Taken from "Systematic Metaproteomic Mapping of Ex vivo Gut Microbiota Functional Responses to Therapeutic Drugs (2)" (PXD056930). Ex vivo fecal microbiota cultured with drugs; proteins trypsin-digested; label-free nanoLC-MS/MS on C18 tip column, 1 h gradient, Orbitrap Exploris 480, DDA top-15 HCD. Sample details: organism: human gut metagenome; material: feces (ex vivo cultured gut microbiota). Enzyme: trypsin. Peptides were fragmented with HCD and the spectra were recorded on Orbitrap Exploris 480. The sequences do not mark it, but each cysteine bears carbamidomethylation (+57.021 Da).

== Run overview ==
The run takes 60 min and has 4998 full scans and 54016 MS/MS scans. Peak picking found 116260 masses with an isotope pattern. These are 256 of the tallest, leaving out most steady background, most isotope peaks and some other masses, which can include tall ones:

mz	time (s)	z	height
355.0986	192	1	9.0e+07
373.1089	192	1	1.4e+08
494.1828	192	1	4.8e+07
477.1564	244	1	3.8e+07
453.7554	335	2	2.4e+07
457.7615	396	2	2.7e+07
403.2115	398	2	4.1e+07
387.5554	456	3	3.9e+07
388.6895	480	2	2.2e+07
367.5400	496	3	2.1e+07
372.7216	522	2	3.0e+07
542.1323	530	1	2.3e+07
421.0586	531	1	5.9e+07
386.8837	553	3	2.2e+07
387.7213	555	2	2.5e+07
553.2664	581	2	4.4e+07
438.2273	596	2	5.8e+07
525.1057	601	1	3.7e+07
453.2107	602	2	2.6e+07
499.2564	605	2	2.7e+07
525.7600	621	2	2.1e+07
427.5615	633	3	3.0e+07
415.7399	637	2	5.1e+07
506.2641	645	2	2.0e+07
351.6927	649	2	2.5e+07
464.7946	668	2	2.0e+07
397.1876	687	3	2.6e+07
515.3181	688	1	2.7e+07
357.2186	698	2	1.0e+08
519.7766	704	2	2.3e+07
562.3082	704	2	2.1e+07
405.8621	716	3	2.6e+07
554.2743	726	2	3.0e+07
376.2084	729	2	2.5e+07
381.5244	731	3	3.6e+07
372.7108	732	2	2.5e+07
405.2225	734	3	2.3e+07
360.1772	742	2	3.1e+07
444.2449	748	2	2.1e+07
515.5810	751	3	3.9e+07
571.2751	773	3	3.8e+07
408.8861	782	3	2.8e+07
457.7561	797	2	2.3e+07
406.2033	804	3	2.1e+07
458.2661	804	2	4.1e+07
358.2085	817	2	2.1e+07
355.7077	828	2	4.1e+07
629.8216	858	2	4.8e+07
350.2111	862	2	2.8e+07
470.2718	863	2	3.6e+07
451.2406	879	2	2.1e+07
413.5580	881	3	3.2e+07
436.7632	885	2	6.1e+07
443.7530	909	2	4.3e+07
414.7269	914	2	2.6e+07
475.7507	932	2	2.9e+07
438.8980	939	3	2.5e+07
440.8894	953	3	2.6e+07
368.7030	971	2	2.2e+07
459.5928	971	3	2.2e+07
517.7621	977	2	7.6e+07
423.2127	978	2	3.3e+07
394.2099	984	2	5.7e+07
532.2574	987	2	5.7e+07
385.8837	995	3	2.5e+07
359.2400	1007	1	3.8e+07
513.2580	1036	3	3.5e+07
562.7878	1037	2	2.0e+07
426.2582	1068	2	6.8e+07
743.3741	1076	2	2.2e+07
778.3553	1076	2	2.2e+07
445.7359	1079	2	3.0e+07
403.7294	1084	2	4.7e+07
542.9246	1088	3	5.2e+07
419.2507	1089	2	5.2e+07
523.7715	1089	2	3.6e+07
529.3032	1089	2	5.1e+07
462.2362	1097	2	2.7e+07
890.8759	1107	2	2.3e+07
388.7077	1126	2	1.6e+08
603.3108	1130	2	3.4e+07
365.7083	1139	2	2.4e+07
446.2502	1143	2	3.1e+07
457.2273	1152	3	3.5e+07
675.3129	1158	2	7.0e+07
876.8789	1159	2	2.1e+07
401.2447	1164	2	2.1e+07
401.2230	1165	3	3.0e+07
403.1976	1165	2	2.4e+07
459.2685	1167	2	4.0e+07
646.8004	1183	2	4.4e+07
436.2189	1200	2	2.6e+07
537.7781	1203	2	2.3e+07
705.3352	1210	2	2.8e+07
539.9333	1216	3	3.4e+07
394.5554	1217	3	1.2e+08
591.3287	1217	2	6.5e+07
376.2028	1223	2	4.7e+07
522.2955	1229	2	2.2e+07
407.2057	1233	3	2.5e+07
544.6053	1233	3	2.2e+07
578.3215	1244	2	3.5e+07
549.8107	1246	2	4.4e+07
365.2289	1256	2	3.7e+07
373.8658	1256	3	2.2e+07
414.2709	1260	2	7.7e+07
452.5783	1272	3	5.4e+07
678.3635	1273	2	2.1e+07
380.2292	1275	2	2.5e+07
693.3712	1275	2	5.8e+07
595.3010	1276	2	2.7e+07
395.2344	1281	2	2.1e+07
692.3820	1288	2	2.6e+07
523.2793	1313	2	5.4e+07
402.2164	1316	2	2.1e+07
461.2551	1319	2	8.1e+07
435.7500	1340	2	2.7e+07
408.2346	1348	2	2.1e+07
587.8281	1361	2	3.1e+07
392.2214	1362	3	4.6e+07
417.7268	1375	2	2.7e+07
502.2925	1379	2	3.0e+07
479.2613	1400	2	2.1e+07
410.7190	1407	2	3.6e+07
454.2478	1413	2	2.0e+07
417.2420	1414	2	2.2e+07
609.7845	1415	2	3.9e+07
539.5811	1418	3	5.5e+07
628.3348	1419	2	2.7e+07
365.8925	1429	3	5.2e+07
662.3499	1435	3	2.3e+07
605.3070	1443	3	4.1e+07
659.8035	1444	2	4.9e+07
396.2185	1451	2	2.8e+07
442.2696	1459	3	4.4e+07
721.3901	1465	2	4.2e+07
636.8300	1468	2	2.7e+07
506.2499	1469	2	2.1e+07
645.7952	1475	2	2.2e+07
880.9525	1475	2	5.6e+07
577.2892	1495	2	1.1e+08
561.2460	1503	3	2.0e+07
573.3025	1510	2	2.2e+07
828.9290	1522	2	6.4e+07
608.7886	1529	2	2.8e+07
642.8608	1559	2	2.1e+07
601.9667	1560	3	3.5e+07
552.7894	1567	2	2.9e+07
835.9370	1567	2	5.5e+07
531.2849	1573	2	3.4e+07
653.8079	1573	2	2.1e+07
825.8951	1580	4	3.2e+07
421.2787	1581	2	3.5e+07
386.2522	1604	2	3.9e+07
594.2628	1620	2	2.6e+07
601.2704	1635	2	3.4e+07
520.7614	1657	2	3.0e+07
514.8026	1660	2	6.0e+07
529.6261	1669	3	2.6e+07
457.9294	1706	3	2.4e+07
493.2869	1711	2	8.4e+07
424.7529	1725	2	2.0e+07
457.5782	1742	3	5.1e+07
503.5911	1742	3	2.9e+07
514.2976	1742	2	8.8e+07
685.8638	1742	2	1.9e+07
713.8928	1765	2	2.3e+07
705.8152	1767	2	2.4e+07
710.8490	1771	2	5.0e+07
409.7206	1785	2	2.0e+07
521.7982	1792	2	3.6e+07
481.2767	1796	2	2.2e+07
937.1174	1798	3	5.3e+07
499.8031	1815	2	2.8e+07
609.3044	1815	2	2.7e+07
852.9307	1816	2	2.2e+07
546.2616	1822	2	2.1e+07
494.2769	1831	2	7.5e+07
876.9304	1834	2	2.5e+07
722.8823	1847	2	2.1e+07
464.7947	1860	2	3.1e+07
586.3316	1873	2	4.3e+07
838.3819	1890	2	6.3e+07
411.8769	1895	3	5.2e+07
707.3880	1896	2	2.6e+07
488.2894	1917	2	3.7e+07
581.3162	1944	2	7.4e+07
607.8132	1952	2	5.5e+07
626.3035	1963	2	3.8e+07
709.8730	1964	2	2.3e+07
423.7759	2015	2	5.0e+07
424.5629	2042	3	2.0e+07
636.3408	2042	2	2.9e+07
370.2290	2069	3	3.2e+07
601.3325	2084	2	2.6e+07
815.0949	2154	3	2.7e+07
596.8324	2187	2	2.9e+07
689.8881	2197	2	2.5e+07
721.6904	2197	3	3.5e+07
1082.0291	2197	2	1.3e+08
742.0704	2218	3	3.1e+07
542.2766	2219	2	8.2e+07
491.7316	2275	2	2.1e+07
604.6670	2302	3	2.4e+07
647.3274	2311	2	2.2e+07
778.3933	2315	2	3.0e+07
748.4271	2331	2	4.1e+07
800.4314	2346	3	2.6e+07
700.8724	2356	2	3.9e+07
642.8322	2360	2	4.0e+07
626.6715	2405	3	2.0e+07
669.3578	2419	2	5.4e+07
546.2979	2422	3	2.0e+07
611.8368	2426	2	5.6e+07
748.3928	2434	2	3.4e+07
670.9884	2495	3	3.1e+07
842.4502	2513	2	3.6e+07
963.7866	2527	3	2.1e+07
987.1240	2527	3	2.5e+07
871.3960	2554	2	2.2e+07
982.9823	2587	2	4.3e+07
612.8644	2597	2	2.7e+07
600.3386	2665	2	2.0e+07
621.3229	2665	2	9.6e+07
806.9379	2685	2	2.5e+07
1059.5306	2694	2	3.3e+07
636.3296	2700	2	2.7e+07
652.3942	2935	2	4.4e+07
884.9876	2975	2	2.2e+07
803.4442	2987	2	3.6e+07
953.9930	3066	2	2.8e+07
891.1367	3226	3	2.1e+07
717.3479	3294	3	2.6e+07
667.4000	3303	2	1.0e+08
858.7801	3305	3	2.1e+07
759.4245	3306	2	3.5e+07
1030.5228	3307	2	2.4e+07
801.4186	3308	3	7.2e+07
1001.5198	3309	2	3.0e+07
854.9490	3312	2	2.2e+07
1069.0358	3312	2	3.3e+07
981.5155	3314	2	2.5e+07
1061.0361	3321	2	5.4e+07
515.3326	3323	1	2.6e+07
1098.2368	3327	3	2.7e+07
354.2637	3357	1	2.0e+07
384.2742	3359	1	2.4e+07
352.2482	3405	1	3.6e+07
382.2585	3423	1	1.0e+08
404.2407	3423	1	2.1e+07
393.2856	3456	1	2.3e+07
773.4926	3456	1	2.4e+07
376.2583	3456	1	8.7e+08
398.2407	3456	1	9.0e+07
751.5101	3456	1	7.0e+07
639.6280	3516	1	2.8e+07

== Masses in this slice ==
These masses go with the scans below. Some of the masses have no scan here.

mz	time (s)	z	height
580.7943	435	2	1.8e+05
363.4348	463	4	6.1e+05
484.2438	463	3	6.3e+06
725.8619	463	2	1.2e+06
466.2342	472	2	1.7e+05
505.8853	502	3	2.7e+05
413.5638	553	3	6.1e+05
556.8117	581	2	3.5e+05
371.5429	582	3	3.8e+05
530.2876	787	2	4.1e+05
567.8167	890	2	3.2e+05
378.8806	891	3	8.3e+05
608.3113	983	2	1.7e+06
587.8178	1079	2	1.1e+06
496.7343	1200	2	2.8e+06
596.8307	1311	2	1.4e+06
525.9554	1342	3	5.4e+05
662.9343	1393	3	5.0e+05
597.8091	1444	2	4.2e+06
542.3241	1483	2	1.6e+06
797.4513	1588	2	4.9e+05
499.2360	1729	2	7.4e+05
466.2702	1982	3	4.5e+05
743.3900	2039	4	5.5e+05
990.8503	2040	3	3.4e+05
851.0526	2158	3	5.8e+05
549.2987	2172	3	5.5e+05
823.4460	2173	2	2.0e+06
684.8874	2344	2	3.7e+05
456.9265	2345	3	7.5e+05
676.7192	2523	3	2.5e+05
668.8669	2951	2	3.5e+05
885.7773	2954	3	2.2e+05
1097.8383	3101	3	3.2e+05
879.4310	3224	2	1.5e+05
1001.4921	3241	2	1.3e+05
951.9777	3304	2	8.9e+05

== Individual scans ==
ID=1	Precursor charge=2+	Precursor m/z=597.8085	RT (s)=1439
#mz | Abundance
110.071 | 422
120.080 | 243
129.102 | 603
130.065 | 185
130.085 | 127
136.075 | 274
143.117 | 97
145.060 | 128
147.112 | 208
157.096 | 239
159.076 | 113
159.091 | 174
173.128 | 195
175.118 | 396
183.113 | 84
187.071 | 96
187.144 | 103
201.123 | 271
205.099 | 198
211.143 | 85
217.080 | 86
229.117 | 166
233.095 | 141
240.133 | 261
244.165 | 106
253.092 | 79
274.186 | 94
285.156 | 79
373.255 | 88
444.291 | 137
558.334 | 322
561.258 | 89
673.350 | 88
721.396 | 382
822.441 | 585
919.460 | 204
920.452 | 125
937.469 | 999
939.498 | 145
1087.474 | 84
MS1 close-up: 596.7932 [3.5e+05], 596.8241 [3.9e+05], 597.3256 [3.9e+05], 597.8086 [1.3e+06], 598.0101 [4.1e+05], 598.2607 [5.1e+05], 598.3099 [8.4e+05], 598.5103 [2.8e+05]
Candidates, best first:
1. GSIDTYNAVVR (0.99)
Peak labels: [(937.469, "y8"), (822.441, "y7"), (175.118, "y1"), (721.396, "y6"), (558.334, "y5"), (136.075, "Imm-Y"), (201.123, "int SI"), (240.133, "b3-H2O"), (919.460, "y8-H2O"), (173.128, "int SI-CO"), (229.117, "int ID"), (444.291, "y4"), (145.060, "b2"), (920.452, "y8-NH3"), (274.186, "y2"), (373.255, "y3"), (217.080, "int DT"), (183.113, "int SI-H2O"), (285.156, "int NAV")]

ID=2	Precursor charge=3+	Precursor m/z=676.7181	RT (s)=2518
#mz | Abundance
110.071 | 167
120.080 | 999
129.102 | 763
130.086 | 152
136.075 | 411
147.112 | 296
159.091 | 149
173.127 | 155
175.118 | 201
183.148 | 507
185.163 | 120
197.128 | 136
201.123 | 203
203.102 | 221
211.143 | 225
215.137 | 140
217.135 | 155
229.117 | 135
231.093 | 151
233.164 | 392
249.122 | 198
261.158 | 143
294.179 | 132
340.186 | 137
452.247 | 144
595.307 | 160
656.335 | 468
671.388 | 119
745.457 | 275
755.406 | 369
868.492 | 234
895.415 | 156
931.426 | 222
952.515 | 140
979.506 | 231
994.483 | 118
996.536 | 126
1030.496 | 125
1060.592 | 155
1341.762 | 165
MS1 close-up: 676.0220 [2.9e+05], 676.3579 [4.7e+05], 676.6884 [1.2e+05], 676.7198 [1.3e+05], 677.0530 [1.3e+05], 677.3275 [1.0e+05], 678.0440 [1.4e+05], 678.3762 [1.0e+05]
Candidates, best first:
1. IFPIESPAIDSITVNKVGK (0.90)
Peak labels: [(120.080, "Imm-F"), (129.102, "y1-H2O"), (233.164, "a2"), (147.112, "y1"), (745.457, "y7"), (1341.762, "y13"), (595.307, "int PIESPA"), (1060.592, "y10"), (130.086, "y1-NH3"), (261.158, "b2"), (340.186, "int PIE"), (671.388, "y13 2+")]

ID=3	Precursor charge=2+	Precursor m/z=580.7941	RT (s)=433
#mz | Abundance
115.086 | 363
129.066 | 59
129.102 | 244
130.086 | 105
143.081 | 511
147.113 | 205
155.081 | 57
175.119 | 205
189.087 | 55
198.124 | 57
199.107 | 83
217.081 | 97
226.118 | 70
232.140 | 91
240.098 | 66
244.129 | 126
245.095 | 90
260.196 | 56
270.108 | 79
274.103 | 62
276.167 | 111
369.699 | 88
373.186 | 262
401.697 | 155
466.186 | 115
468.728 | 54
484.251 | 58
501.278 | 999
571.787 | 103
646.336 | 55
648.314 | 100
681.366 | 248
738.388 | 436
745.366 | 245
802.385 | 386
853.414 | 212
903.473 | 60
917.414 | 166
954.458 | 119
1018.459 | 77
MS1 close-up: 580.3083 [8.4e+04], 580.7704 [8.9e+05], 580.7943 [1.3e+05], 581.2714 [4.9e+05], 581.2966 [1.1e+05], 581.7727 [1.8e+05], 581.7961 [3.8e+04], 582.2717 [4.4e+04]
Candidates, best first:
1. EQEKDEAALK (0.90)
Peak labels: [(129.102, "y1-H2O"), (147.113, "y1"), (130.086, "y1-NH3"), (571.787, "p-H2O 2+"), (240.098, "b2-H2O"), (903.473, "y8"), (260.196, "y2"), (646.336, "y6")]

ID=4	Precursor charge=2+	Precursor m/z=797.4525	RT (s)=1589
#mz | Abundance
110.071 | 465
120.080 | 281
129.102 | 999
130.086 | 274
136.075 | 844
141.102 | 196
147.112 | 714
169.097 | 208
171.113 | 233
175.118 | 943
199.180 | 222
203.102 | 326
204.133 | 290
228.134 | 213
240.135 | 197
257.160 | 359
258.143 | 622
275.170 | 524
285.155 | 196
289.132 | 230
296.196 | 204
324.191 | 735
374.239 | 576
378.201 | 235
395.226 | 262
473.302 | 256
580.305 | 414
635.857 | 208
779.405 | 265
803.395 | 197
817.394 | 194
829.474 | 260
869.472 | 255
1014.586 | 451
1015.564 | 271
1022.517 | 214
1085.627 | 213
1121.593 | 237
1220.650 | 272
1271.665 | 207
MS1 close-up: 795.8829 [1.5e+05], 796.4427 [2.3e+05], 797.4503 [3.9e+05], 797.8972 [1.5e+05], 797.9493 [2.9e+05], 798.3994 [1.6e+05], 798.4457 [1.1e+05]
Candidates, best first:
1. (pyro)-QIVANAGKEGAVVVQK (0.99)
Peak labels: [(129.102, "y1-H2O"), (324.191, "b3"), (147.112, "y1"), (258.143, "y2-NH3"), (374.239, "y3"), (275.170, "y2"), (1014.586, "y10"), (580.305, "b6"), (257.160, "y2-H2O"), (130.086, "y1-NH3"), (1220.650, "b13"), (395.226, "b4"), (829.474, "y8"), (473.302, "y4"), (1121.593, "b12"), (378.201, "b4-NH3"), (171.113, "int VA"), (1022.517, "b11"), (1085.627, "y11"), (228.134, "int VQ"), (635.857, "y13 2+"), (296.196, "a3"), (285.155, "int VAN")]

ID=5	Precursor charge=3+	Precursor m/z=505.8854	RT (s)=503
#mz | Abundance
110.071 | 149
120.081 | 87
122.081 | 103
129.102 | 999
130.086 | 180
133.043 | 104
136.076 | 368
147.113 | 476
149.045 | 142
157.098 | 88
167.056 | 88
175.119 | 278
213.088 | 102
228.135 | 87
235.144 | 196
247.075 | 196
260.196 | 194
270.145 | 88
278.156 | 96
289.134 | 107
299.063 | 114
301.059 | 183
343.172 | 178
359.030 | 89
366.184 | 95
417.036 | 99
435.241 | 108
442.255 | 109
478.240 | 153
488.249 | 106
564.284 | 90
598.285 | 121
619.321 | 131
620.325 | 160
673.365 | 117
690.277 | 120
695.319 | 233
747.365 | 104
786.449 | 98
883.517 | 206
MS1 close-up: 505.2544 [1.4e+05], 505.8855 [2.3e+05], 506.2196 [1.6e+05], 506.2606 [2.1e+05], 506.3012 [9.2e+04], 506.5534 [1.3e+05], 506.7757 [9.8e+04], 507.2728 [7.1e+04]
Candidates, best first:
1. KQTDCGMMECKK (0.90)
Peak labels: [(129.102, "y1-H2O"), (147.113, "y1"), (695.319, "y5"), (130.086, "y1-NH3"), (690.277, "b6"), (435.241, "y3"), (133.043, "Imm-C(cam)"), (564.284, "y4"), (120.081, "b2-H2O 2+")]

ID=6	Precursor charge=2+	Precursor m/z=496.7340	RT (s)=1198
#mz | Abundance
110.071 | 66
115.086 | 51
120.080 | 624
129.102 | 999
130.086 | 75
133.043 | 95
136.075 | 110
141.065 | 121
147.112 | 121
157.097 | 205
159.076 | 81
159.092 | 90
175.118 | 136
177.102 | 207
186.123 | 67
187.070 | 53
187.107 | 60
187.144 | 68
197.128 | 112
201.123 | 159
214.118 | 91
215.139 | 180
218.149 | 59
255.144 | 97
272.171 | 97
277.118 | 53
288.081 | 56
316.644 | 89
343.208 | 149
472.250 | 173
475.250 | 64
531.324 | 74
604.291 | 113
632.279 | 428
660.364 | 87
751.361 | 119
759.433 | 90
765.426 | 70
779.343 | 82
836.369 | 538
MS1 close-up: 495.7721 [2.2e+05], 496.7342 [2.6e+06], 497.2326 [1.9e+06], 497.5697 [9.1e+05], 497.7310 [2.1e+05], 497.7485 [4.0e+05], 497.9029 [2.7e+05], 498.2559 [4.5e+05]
Candidates, best first:
1. GVGFCEAPR (0.99)
Peak labels: [(129.102, "a2"), (120.080, "Imm-F"), (836.369, "y7"), (632.279, "y5"), (157.097, "b2"), (472.250, "y4"), (343.208, "y3"), (175.118, "y1"), (255.144, "y2-NH3"), (272.171, "y2"), (133.043, "Imm-C(cam)"), (214.118, "b3"), (316.644, "y5 2+"), (779.343, "y6"), (186.123, "a3")]

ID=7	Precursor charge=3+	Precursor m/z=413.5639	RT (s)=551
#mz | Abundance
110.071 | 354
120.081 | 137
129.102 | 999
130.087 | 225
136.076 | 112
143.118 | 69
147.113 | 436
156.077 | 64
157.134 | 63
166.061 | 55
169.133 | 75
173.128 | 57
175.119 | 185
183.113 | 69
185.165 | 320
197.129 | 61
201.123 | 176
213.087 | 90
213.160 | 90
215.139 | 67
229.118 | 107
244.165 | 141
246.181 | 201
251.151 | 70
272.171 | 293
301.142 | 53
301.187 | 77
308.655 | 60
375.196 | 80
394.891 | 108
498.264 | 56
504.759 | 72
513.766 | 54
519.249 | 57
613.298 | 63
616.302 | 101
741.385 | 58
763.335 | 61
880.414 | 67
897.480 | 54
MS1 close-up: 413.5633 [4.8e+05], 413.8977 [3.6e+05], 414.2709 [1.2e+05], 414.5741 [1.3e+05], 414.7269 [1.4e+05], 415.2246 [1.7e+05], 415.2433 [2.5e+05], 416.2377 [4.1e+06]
Candidates, best first:
1. IVEGVKDHDVK (0.99)
Peak labels: [(129.102, "y1-H2O"), (147.113, "y1"), (110.071, "Imm-H"), (185.165, "a2"), (130.087, "y1-NH3"), (246.181, "y2"), (213.160, "b2"), (504.759, "y9-H2O 2+"), (613.298, "y5"), (741.385, "y6"), (498.264, "y4"), (897.480, "y8"), (513.766, "y9 2+")]

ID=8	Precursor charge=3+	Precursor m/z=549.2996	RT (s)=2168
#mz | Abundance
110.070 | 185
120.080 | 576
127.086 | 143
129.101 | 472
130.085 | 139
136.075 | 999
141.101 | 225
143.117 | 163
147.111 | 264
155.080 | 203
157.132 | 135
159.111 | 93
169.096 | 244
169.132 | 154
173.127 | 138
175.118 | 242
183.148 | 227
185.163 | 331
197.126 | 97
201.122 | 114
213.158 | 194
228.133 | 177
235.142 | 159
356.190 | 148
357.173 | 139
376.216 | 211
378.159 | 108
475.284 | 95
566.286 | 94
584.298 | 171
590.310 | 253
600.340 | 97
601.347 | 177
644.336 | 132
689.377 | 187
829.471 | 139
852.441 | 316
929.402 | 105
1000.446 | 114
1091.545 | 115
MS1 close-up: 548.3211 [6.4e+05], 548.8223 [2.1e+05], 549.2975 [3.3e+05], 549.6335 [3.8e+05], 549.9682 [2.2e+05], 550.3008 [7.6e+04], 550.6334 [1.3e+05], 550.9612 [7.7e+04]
Candidates, best first:
1. VQQLDPIYVDVTQK (0.99)
Peak labels: [(136.075, "Imm-Y"), (129.101, "y1-H2O"), (852.441, "y7"), (147.111, "y1"), (590.310, "y5"), (376.216, "y3"), (689.377, "y6"), (228.133, "b2"), (584.298, "b5"), (356.190, "b3"), (130.085, "y1-NH3"), (357.173, "int QLD"), (475.284, "y4"), (566.286, "b5-H2O")]

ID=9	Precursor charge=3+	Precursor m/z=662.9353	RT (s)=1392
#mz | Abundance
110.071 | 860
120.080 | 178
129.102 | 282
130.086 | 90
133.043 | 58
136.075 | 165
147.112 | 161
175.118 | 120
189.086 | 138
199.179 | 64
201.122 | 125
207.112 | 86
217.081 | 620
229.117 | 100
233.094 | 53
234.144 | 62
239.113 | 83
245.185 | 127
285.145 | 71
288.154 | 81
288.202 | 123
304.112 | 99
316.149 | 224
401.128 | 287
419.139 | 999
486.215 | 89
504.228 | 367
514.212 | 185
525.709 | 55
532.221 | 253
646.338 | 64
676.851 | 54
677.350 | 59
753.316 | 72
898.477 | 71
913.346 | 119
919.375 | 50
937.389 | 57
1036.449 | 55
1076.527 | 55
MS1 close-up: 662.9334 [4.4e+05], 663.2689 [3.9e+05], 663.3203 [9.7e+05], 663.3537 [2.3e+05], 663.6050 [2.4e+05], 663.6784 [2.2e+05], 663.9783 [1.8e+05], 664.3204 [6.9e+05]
Candidates, best first:
1. HTDTFMGFHCGNTCSSK (0.90)
Peak labels: [(110.071, "Imm-H"), (129.102, "y1-H2O"), (120.080, "Imm-F"), (147.112, "y1"), (913.346, "y8"), (130.086, "y1-NH3"), (239.113, "b2"), (753.316, "y7"), (234.144, "y2"), (133.043, "Imm-C(cam)"), (937.389, "b8"), (525.709, "y9 2+"), (919.375, "b8-H2O")]

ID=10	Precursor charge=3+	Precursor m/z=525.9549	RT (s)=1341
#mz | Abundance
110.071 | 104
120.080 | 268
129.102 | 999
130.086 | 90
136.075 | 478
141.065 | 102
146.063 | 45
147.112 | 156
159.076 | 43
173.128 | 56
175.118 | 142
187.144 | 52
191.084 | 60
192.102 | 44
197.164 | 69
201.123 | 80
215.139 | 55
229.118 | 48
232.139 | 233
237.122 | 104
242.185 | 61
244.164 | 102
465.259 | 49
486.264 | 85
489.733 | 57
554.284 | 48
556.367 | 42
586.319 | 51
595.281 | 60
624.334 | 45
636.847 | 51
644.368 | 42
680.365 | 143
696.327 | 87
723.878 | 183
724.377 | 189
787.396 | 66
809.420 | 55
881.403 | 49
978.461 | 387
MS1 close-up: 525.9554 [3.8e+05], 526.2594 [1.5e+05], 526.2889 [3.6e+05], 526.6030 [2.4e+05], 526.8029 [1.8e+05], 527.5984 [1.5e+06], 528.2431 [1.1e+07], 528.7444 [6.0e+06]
Candidates, best first:
1. KLN(deam)IKPGQTTFDGR (0.95)
Peak labels: [(978.461, "y9"), (120.080, "Imm-F"), (232.139, "y2"), (724.377, "y13 2+"), (175.118, "y1"), (696.327, "y6"), (242.185, "b2"), (595.281, "y5"), (489.733, "y9 2+"), (881.403, "y8")]

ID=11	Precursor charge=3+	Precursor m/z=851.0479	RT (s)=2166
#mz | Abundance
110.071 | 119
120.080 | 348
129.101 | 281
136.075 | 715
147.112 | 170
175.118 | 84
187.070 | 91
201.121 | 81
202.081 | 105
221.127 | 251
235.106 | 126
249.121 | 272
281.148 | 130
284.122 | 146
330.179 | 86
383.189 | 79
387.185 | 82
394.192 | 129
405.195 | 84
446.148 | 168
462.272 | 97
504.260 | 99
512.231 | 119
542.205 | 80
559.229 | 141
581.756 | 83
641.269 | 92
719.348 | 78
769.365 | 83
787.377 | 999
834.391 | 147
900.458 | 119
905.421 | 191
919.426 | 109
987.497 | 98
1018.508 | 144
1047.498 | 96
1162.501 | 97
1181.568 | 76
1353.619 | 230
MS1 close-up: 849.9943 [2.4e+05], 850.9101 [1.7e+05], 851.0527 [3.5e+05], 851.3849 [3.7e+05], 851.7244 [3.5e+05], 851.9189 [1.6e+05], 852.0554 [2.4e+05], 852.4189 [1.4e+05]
Candidates, best first:
1. FSIYGHDVQDADDTSIPADVEEK (0.90)
Peak labels: [(787.377, "y7"), (136.075, "Imm-Y"), (120.080, "Imm-F"), (129.101, "y1-H2O"), (147.112, "y1"), (284.122, "int PAD"), (394.192, "y7 2+"), (235.106, "b2"), (512.231, "int PADVE"), (110.071, "Imm-H"), (900.458, "y8"), (919.426, "b8"), (504.260, "y4"), (987.497, "y9"), (1162.501, "b10"), (641.269, "int PADVEE"), (187.070, "int DA"), (330.179, "b3-H2O"), (405.195, "y3"), (769.365, "y7-H2O"), (581.756, "b10 2+"), (387.185, "y3-H2O"), (201.121, "int SI"), (383.189, "int PADV")]

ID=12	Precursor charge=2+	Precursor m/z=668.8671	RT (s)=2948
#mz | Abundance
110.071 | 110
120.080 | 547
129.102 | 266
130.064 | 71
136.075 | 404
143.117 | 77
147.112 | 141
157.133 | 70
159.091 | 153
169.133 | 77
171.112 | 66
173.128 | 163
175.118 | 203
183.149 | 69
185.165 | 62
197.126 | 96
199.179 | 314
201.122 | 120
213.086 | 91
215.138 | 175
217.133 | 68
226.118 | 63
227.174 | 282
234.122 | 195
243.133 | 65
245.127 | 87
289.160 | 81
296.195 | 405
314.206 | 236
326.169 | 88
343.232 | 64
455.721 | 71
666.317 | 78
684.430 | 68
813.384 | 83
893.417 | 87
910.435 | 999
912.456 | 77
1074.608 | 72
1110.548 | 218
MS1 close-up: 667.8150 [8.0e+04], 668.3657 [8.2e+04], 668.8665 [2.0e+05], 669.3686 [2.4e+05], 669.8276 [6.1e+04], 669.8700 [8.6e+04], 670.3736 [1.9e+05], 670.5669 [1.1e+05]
Candidates, best first:
1. LLSIPFTFENR (0.99)
Peak labels: [(910.435, "y7"), (120.080, "Imm-F"), (296.195, "b3-H2O"), (199.179, "a2"), (227.174, "b2"), (314.206, "b3"), (1110.548, "y9"), (175.118, "y1"), (173.128, "int LS-CO"), (201.122, "int LS"), (893.417, "y7-NH3"), (245.127, "int PF"), (813.384, "y6"), (289.160, "y2"), (666.317, "y5"), (455.721, "y7 2+"), (217.133, "int PF-CO")]

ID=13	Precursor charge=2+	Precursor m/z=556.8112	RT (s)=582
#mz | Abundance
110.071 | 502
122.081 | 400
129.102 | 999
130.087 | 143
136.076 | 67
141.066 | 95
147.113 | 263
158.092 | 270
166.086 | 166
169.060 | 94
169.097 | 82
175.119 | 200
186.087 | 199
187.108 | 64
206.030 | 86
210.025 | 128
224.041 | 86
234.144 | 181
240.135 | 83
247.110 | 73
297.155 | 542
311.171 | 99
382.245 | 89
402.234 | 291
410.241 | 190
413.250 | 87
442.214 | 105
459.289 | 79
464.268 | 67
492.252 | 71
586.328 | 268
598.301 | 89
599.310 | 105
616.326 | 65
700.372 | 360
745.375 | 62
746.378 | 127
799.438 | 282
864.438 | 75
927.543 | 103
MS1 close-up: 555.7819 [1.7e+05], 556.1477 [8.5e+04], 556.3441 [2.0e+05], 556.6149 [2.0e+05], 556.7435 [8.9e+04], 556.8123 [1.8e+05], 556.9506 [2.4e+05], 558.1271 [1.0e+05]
Candidates, best first:
1. GQKVNPISNR (0.99)
Peak labels: [(297.155, "b3-NH3"), (700.372, "y6"), (799.438, "y7"), (158.092, "a2"), (586.328, "y5"), (175.119, "y1"), (186.087, "b2"), (927.543, "y8"), (311.171, "int VNP"), (169.060, "b2-NH3"), (413.250, "b4"), (464.268, "y8 2+")]

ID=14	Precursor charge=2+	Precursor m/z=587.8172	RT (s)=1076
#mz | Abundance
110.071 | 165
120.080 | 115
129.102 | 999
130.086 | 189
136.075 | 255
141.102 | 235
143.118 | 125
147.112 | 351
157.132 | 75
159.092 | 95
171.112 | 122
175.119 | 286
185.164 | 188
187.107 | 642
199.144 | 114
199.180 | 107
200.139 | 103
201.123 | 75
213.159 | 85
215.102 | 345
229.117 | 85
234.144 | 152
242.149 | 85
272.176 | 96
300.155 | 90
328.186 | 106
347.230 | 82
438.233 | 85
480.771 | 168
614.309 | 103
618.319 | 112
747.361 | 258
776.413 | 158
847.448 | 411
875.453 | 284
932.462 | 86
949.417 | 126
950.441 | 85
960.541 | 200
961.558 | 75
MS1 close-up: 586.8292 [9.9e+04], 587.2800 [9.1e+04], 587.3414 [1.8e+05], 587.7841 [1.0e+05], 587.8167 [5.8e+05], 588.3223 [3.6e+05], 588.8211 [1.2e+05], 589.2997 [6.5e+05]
Candidates, best first:
1. DVIADKADLSK (0.99)
Peak labels: [(129.102, "y1-H2O"), (187.107, "a2"), (847.448, "y8"), (147.112, "y1"), (215.102, "b2"), (960.541, "y9"), (130.086, "y1-NH3"), (480.771, "y9 2+"), (776.413, "y7"), (234.144, "y2"), (328.186, "b3"), (300.155, "int IAD"), (347.230, "y3")]

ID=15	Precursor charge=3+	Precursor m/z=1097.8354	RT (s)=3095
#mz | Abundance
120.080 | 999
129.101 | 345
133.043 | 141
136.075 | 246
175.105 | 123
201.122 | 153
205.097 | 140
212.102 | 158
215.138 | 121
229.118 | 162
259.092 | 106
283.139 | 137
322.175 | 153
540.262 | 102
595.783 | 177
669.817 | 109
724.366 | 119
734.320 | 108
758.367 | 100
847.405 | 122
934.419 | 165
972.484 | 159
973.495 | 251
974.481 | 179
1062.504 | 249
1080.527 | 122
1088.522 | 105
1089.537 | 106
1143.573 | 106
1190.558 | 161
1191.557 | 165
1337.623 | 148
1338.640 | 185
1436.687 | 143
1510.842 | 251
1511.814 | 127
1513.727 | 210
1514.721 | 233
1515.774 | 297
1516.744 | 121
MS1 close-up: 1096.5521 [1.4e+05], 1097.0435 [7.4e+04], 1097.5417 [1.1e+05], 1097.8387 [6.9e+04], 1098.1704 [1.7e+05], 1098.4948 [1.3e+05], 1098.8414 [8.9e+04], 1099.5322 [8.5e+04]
Candidates, best first:
1. IDFKDDLSGAQFVIDNPNAVTTCGCGSSFGV (0.90)
Peak labels: [(120.080, "Imm-F"), (1062.504, "b10"), (595.783, "b11 2+"), (1191.557, "b11 isotope"), (229.118, "b2"), (1190.558, "b11"), (322.175, "y3"), (201.122, "a2"), (1337.623, "b12"), (1436.687, "b13"), (133.043, "Imm-C(cam)"), (283.139, "int PNA"), (175.105, "y2"), (847.405, "b7"), (1080.527, "b20 2+"), (734.320, "b6")]

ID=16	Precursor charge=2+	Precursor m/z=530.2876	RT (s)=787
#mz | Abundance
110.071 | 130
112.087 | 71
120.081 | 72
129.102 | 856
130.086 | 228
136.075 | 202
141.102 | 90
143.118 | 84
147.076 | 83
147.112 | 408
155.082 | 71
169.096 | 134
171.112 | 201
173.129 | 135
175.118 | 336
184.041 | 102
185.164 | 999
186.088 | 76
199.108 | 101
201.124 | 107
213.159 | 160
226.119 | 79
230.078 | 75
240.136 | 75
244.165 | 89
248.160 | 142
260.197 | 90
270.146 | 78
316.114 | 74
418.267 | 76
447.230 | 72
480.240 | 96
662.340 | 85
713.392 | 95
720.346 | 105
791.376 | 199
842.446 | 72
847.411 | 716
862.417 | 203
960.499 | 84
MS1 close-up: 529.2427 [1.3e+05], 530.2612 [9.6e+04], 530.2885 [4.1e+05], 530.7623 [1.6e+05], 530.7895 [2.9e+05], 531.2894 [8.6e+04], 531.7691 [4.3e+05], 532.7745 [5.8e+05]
Candidates, best first:
1. VIGQDEAVTK (0.99)
Peak labels: [(185.164, "a2"), (129.102, "y1-H2O"), (847.411, "y8"), (147.112, "y1"), (130.086, "y1-NH3"), (171.112, "int IG"), (213.159, "b2"), (248.160, "y2"), (173.129, "int VT-CO"), (201.124, "int VT"), (662.340, "y6"), (960.499, "y9"), (143.118, "int IG-CO"), (186.088, "int GQ"), (418.267, "y4"), (316.114, "int DEA")]

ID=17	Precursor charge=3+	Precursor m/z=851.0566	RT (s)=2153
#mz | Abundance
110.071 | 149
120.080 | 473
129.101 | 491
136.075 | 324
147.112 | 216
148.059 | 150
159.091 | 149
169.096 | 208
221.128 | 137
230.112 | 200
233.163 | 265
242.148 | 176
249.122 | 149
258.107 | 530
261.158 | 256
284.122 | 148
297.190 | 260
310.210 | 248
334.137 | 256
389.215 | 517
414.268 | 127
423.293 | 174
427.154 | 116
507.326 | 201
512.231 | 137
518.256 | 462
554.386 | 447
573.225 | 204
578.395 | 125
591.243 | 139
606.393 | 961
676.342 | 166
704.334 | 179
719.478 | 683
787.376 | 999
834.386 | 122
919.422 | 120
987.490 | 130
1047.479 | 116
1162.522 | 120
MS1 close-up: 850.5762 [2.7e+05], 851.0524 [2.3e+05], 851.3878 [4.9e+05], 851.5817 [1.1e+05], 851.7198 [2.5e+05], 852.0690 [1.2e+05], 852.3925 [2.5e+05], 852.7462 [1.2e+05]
Same precursor as scan 11 and at about the same time. Recurring here: scan 11's b8, y1, y7 and y9.
Candidates, best first:
1. FSIYGHDVQDADDTSIPADVEEK (0.90)
Peak labels: [(787.376, "y7"), (129.101, "y1-H2O"), (120.080, "Imm-F"), (136.075, "Imm-Y"), (147.112, "y1"), (110.071, "Imm-H"), (284.122, "int PAD"), (512.231, "int PADVE"), (987.490, "y9"), (919.422, "b8"), (1047.479, "b9")]

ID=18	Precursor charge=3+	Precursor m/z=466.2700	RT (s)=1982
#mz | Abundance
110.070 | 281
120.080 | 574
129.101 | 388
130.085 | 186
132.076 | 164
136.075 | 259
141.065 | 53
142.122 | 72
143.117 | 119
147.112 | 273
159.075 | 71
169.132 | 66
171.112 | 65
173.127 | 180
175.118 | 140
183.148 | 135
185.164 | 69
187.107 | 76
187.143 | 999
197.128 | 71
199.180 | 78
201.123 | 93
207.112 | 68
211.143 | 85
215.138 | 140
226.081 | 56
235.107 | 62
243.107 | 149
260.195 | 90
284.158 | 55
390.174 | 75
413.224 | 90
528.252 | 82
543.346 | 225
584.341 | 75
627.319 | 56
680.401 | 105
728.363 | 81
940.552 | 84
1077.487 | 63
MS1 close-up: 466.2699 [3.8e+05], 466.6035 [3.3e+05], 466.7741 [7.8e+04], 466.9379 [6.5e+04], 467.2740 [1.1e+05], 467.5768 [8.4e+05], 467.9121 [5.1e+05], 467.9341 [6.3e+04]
Candidates, best first: no reliable match

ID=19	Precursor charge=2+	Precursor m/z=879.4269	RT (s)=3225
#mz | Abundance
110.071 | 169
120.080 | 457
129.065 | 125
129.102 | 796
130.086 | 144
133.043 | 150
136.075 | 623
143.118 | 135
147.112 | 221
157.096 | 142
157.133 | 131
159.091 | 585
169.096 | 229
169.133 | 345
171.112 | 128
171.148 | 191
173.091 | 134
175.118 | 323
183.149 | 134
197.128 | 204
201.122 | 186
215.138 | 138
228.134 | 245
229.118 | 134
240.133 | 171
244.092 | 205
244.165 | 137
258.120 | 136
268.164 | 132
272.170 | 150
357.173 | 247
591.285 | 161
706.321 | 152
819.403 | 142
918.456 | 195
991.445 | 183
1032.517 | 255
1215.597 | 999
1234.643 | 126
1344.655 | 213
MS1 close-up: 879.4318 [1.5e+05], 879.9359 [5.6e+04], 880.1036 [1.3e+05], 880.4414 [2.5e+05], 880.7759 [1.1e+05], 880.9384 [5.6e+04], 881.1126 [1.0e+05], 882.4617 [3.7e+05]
Candidates, best first:
1. GVAWEPAEVLDVMGER (0.99)
Peak labels: [(1215.597, "y11"), (129.102, "a2"), (159.091, "Imm-W"), (175.118, "y1"), (228.134, "b3"), (169.096, "int PA"), (1344.655, "y12"), (918.456, "y8"), (201.122, "int EV-CO"), (591.285, "y5"), (706.321, "y6"), (157.096, "b2"), (819.403, "y7"), (258.120, "int AW"), (143.118, "int VA-CO"), (229.118, "int EV"), (171.112, "int VA")]

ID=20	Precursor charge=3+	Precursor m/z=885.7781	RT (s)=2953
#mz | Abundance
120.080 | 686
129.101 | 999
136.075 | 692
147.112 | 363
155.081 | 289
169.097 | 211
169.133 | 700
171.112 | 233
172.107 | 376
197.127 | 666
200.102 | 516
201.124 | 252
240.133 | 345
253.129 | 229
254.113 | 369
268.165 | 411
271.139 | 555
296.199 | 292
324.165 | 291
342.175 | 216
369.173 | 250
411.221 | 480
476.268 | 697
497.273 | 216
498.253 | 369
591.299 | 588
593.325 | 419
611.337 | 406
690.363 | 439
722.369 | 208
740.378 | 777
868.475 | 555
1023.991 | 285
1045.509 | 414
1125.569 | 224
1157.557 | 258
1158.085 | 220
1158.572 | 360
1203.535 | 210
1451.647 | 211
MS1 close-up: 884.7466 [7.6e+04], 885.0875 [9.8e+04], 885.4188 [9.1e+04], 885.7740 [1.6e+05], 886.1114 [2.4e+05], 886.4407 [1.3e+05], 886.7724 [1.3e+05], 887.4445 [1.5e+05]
Candidates, best first:
1. QAAAPVAPAAEKVTFSADM(ox)LFNFDK (0.90)
Peak labels: [(129.101, "y1-H2O"), (120.080, "Imm-F"), (271.139, "b3"), (200.102, "b2"), (268.165, "int APV"), (172.107, "a2"), (254.113, "b3-NH3"), (147.112, "y1"), (240.133, "int AAP"), (324.165, "b4-H2O"), (1023.991, "y18 2+"), (1157.557, "y21 2+"), (369.173, "int PAAE"), (253.129, "b3-H2O"), (1125.569, "y21-CH4SO 2+"), (342.175, "b4"), (497.273, "int PAAEK"), (1451.647, "y12"), (1203.535, "y10")]

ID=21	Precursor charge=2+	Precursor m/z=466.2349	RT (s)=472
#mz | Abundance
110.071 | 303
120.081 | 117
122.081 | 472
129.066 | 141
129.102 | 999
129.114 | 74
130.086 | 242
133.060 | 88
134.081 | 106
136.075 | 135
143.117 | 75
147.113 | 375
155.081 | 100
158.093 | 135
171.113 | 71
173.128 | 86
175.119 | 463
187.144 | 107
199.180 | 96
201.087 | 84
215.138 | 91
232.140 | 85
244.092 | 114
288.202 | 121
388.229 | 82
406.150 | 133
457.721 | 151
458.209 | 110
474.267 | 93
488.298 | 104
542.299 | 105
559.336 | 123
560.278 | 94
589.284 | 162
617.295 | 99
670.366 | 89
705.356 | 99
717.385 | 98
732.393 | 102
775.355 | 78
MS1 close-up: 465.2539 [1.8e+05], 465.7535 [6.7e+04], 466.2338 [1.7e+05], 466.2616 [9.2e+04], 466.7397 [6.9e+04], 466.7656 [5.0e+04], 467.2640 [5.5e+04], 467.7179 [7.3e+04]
Candidates, best first:
1. RDADELGR (0.95)
Peak labels: [(175.119, "y1"), (457.721, "p-NH3 2+"), (158.093, "y1-NH3"), (474.267, "y4"), (232.140, "y2"), (775.355, "y7"), (129.114, "a1")]

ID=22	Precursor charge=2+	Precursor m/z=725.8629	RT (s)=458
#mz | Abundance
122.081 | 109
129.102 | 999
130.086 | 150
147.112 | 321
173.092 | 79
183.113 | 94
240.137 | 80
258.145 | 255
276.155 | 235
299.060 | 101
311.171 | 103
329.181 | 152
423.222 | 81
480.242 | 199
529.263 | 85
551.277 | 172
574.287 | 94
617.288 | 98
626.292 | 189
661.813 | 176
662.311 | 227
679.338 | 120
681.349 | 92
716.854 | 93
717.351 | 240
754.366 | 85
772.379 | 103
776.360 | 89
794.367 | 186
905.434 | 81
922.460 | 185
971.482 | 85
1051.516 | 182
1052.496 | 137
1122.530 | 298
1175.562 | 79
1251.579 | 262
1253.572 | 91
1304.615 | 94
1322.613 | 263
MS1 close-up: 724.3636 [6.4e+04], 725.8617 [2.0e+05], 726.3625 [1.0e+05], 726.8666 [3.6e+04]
Candidates, best first:
1. KAEAEKDQAGFEK (0.99)
Peak labels: [(129.102, "y1-H2O"), (147.112, "y1"), (1122.530, "y10"), (1322.613, "y12"), (1251.579, "y11"), (258.145, "y2-H2O"), (717.351, "p-NH3 2+"), (276.155, "y2"), (662.311, "y6-NH3"), (480.242, "y4"), (626.292, "y11 2+"), (794.367, "y7"), (922.460, "y8"), (1051.516, "y9"), (661.813, "y12 2+"), (551.277, "y5"), (329.181, "b3"), (130.086, "y1-NH3"), (679.338, "y6"), (311.171, "b3-H2O"), (772.379, "b7"), (617.288, "y11-H2O 2+"), (183.113, "b2-NH3"), (1304.615, "b12"), (716.854, "p-H2O 2+"), (776.360, "y7-H2O"), (529.263, "b5"), (754.366, "b7-H2O"), (971.482, "b9"), (905.434, "y8-NH3"), (423.222, "y3"), (1175.562, "b11")]

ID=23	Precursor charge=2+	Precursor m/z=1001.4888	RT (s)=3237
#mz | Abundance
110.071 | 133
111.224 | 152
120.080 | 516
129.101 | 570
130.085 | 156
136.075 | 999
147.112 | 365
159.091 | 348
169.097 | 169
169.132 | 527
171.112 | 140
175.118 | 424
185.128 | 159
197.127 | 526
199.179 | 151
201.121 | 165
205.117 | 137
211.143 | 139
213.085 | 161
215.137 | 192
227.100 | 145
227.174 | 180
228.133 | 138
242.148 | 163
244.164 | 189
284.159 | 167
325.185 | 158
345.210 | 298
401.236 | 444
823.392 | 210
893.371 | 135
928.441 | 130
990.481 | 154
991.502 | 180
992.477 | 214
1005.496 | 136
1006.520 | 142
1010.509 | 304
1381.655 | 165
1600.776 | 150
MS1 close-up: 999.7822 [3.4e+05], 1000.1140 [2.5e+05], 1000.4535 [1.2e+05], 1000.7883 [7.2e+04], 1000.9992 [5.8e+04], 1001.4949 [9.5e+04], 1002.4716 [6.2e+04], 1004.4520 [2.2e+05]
Candidates, best first: unassigned

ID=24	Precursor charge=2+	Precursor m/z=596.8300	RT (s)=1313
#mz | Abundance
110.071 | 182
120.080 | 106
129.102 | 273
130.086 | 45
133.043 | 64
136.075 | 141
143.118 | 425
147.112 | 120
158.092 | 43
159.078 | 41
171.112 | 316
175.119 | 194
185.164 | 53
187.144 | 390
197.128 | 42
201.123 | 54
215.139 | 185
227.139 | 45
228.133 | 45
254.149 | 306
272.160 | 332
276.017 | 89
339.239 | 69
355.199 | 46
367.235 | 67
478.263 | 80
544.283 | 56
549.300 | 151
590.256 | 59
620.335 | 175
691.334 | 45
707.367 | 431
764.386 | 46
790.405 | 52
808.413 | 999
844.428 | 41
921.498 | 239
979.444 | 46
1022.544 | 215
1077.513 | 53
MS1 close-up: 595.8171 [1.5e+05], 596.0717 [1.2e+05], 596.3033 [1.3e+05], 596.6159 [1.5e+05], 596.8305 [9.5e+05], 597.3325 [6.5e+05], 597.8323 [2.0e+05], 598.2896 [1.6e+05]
Candidates, best first:
1. GITITSAATTTR (0.99)
Peak labels: [(808.413, "y8"), (707.367, "y7"), (143.118, "a2"), (187.144, "int IT-CO"), (272.160, "b3"), (171.112, "b2"), (254.149, "b3-H2O"), (921.498, "y9"), (1022.544, "y10"), (175.119, "y1"), (215.139, "int IT"), (620.335, "y6"), (549.300, "y5"), (478.263, "y4"), (367.235, "b4-H2O"), (790.405, "y8-H2O"), (158.092, "y1-NH3"), (197.128, "int IT-H2O"), (159.078, "int SA")]

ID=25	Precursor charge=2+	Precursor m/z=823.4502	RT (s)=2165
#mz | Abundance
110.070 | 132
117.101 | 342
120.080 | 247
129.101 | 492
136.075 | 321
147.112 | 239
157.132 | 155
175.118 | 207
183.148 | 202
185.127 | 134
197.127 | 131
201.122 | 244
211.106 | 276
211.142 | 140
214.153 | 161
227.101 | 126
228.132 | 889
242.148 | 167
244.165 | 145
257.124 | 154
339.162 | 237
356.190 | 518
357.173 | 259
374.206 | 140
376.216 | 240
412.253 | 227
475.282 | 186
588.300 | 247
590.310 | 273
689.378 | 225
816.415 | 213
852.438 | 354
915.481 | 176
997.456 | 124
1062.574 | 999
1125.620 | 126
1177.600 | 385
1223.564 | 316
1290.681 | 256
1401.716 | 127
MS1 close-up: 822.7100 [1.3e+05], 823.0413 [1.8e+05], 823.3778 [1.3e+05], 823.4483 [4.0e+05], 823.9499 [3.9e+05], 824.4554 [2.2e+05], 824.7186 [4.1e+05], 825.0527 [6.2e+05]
The same neutral mass as scan 8, at another charge and at about the same time. Recurring here: scan 8's b2, b3, y1, y3, y4, y5, y6 and y7.
Candidates, best first:
1. VQQLDPIYVDVTQK (0.90)
Peak labels: [(1062.574, "y9"), (228.132, "b2"), (356.190, "b3"), (129.101, "y1-H2O"), (1177.600, "y10"), (852.438, "y7"), (136.075, "Imm-Y"), (211.106, "b2-NH3"), (590.310, "y5"), (357.173, "int QLD"), (1290.681, "y11"), (588.300, "int PIYVD"), (201.122, "int VT"), (376.216, "y3"), (147.112, "y1"), (339.162, "b3-NH3"), (689.378, "y6"), (183.148, "int PI-CO"), (475.282, "y4"), (242.148, "int QL"), (214.153, "int QL-CO"), (257.124, "int QQ"), (211.142, "int PI"), (374.206, "int PIY"), (1401.716, "y12-NH3")]

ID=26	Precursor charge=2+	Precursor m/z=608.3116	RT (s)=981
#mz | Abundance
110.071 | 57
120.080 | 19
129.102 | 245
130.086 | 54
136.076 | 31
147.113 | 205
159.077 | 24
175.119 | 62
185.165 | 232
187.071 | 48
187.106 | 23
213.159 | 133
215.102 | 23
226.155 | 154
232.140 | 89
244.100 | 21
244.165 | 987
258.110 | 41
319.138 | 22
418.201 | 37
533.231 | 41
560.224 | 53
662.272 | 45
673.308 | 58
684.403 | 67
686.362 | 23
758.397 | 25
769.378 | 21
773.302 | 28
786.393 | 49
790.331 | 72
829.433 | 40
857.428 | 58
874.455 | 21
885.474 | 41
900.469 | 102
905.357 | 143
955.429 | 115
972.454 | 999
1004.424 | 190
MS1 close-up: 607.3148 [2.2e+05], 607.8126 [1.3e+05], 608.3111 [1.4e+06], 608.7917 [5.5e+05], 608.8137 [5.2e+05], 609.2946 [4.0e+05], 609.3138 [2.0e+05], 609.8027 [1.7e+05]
Candidates, best first:
1. RCNELLADPK (0.99)
Peak labels: [(972.454, "b8"), (244.165, "y2"), (129.102, "y1-H2O"), (147.113, "y1"), (226.155, "y2-H2O"), (955.429, "b8-NH3"), (857.428, "b7"), (673.308, "b5"), (130.086, "y1-NH3"), (560.224, "b4"), (786.393, "b6"), (187.071, "int AD"), (829.433, "a7"), (758.397, "a6"), (159.077, "int AD-CO")]
Probably mixed in: LVVDQEDADGR (2+, m/z 608.79): y1 175.119, b2 213.159, y2 232.140, y4 418.201, y5 533.231, y6 662.272, y7 790.331, y8 905.357, y9 1004.424

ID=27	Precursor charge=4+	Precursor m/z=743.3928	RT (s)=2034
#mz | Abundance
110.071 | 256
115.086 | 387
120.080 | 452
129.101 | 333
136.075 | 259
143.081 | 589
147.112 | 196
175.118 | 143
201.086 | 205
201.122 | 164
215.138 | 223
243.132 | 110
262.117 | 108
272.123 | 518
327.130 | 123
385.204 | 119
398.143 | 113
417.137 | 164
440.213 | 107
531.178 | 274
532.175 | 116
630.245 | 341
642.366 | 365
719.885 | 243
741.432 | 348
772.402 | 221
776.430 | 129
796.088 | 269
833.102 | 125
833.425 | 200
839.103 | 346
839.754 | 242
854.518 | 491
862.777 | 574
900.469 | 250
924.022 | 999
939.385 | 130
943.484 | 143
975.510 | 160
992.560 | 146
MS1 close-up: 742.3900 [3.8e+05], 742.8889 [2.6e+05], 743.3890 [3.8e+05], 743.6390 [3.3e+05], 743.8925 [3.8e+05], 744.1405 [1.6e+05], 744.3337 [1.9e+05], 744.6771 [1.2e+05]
Candidates, best first:
1. AAELAEASKDHPVVLPVSDRIPAGQVGSR at M+1 (0.90)
Peak labels: [(924.022, "y18 2+"), (143.081, "b2"), (272.123, "b3"), (115.086, "a2"), (110.071, "Imm-H"), (719.885, "y14 2+"), (992.560, "y19 2+"), (175.118, "y1"), (776.430, "y15 2+"), (385.204, "b4")]

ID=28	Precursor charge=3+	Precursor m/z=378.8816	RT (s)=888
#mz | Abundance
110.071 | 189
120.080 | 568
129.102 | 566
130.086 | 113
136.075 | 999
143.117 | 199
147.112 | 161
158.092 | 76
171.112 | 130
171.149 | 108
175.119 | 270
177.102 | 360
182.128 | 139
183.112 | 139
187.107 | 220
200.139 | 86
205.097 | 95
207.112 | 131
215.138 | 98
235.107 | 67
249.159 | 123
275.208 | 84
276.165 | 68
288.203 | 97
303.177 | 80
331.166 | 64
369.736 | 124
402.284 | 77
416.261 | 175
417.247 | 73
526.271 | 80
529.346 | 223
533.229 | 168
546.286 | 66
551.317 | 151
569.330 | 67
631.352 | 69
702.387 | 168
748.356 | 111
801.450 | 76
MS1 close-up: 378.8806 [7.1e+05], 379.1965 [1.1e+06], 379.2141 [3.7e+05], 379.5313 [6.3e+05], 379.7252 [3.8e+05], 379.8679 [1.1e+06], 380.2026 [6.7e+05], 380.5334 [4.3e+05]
Candidates, best first:
1. YAVVANDVRK (0.99)
Peak labels: [(136.075, "Imm-Y"), (129.102, "y1-H2O"), (702.387, "y6"), (147.112, "y1"), (207.112, "a2"), (130.086, "y1-NH3"), (402.284, "y3"), (801.450, "y7"), (631.352, "y5"), (235.107, "b2")]

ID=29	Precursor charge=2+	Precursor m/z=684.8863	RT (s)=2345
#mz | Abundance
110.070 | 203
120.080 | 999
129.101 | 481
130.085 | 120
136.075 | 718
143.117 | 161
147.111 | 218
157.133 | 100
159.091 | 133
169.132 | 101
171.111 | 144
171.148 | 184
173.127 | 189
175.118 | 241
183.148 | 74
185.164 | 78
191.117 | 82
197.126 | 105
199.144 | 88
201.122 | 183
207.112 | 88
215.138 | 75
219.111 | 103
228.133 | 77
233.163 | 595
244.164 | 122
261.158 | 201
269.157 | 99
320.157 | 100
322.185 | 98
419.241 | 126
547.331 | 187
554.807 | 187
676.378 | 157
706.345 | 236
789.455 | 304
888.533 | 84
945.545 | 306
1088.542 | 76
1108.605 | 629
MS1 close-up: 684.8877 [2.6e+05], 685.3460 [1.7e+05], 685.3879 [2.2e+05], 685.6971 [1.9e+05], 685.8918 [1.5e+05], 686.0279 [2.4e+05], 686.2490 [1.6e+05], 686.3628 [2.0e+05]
Candidates, best first:
1. FIYGVLEKPFR (0.99)
Peak labels: [(120.080, "Imm-F"), (136.075, "Imm-Y"), (1108.605, "y9"), (233.163, "a2"), (945.545, "y8"), (789.455, "y6"), (175.118, "y1"), (261.158, "b2"), (554.807, "y9 2+"), (547.331, "y4"), (676.378, "y5"), (419.241, "y3"), (320.157, "int YGV"), (322.185, "y2"), (888.533, "y7")]

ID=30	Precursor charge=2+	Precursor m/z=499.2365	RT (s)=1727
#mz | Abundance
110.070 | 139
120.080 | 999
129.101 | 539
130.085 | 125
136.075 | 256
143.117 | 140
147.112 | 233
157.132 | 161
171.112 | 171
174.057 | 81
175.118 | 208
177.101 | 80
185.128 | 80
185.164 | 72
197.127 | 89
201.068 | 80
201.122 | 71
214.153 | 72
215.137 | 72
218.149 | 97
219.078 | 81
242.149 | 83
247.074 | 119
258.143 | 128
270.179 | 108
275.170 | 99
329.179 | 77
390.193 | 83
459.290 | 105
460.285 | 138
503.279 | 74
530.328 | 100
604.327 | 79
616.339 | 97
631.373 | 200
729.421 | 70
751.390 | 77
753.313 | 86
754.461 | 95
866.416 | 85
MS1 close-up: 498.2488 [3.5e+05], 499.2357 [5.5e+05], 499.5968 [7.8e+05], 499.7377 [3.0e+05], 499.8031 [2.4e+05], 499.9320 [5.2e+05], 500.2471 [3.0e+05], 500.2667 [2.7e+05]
Candidates, best first:
1. MDFTLDQK (0.99)
Peak labels: [(120.080, "Imm-F"), (129.101, "y1-H2O"), (147.112, "y1"), (258.143, "y2-NH3"), (130.085, "y1-NH3"), (247.074, "b2"), (275.170, "y2"), (866.416, "y7"), (390.193, "y3"), (219.078, "a2"), (604.327, "y5"), (751.390, "y6"), (503.279, "y4")]

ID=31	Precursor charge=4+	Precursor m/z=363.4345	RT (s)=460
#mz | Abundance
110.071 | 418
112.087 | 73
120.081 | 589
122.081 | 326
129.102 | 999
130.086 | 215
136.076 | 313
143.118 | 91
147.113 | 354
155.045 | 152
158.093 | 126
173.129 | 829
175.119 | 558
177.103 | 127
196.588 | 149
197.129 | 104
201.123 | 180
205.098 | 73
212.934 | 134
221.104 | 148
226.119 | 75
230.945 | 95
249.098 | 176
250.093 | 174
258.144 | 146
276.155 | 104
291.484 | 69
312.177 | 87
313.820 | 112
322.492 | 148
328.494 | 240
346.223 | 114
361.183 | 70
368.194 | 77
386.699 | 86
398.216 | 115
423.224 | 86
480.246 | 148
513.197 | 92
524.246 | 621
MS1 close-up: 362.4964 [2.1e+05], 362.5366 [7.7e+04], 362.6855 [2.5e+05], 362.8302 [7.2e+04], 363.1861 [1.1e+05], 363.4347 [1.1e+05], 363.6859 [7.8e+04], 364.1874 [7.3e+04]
The same neutral mass as scan 22, at another charge and at about the same time. The peaks in common include scan 22's y1, y2, y3 and y4.
Candidates, best first:
1. KAEAEKDQAGFEK (0.90)
Peak labels: [(129.102, "y1-H2O"), (120.081, "Imm-F"), (147.113, "y1"), (130.086, "y1-NH3"), (480.246, "y4"), (258.144, "y2-H2O"), (276.155, "y2"), (423.224, "y3"), (386.699, "b7 2+")]

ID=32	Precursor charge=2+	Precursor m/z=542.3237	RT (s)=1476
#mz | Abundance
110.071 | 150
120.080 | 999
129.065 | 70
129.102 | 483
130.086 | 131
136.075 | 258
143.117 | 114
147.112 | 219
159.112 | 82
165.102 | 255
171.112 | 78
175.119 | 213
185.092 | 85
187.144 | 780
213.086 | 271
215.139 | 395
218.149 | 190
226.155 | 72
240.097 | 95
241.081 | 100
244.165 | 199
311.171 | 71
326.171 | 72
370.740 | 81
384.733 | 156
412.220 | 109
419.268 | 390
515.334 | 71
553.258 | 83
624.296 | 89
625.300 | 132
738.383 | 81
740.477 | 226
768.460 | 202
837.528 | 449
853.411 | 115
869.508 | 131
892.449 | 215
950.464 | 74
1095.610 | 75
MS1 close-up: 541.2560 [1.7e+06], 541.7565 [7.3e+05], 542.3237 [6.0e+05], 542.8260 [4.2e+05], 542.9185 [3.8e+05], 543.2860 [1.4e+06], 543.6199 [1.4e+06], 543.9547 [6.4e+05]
Candidates, best first:
1. TLTPVNTLPK (0.90)
Peak labels: [(187.144, "a2"), (129.102, "y1-H2O"), (215.139, "b2"), (147.112, "y1"), (768.460, "y7"), (244.165, "y2"), (384.733, "y7 2+"), (869.508, "y8"), (130.086, "y1-NH3"), (412.220, "int TPVN"), (226.155, "y2-H2O"), (311.171, "int PVN")]

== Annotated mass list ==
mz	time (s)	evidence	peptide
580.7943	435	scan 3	EQEKDEAALK
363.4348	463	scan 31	KAEAEKDQAGFEK
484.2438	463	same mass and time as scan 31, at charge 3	KAEAEKDQAGFEK
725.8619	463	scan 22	KAEAEKDQAGFEK
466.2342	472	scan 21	RDADELGR
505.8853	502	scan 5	KQTDCGMMECKK
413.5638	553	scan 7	IVEGVKDHDVK
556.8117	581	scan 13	GQKVNPISNR
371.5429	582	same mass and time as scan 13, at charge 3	GQKVNPISNR
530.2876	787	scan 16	VIGQDEAVTK
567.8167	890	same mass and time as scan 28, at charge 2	YAVVANDVRK
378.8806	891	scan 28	YAVVANDVRK
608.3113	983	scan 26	RCNELLADPK
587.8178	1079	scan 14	DVIADKADLSK
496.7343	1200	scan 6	GVGFCEAPR
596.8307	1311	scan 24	GITITSAATTTR
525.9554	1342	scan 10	KLN(deam)IKPGQTTFDGR
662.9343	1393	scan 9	HTDTFMGFHCGNTCSSK
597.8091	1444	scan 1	GSIDTYNAVVR
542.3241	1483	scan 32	TLTPVNTLPK
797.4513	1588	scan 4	(pyro)-QIVANAGKEGAVVVQK
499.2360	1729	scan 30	MDFTLDQK
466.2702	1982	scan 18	unknown
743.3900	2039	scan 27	AAELAEASKDHPVVLPVSDRIPAGQVGSR at M+1
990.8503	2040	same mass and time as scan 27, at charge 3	AAELAEASKDHPVVLPVSDRIPAGQVGSR at M+1
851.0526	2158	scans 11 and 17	FSIYGHDVQDADDTSIPADVEEK
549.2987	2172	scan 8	VQQLDPIYVDVTQK
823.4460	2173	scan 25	VQQLDPIYVDVTQK
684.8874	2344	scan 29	FIYGVLEKPFR
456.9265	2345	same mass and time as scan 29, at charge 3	FIYGVLEKPFR
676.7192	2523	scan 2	IFPIESPAIDSITVNKVGK
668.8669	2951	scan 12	LLSIPFTFENR
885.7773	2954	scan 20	QAAAPVAPAAEKVTFSADM(ox)LFNFDK
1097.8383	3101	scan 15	IDFKDDLSGAQFVIDNPNAVTTCGCGSSFGV
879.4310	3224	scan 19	GVAWEPAEVLDVMGER
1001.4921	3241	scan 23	unknown
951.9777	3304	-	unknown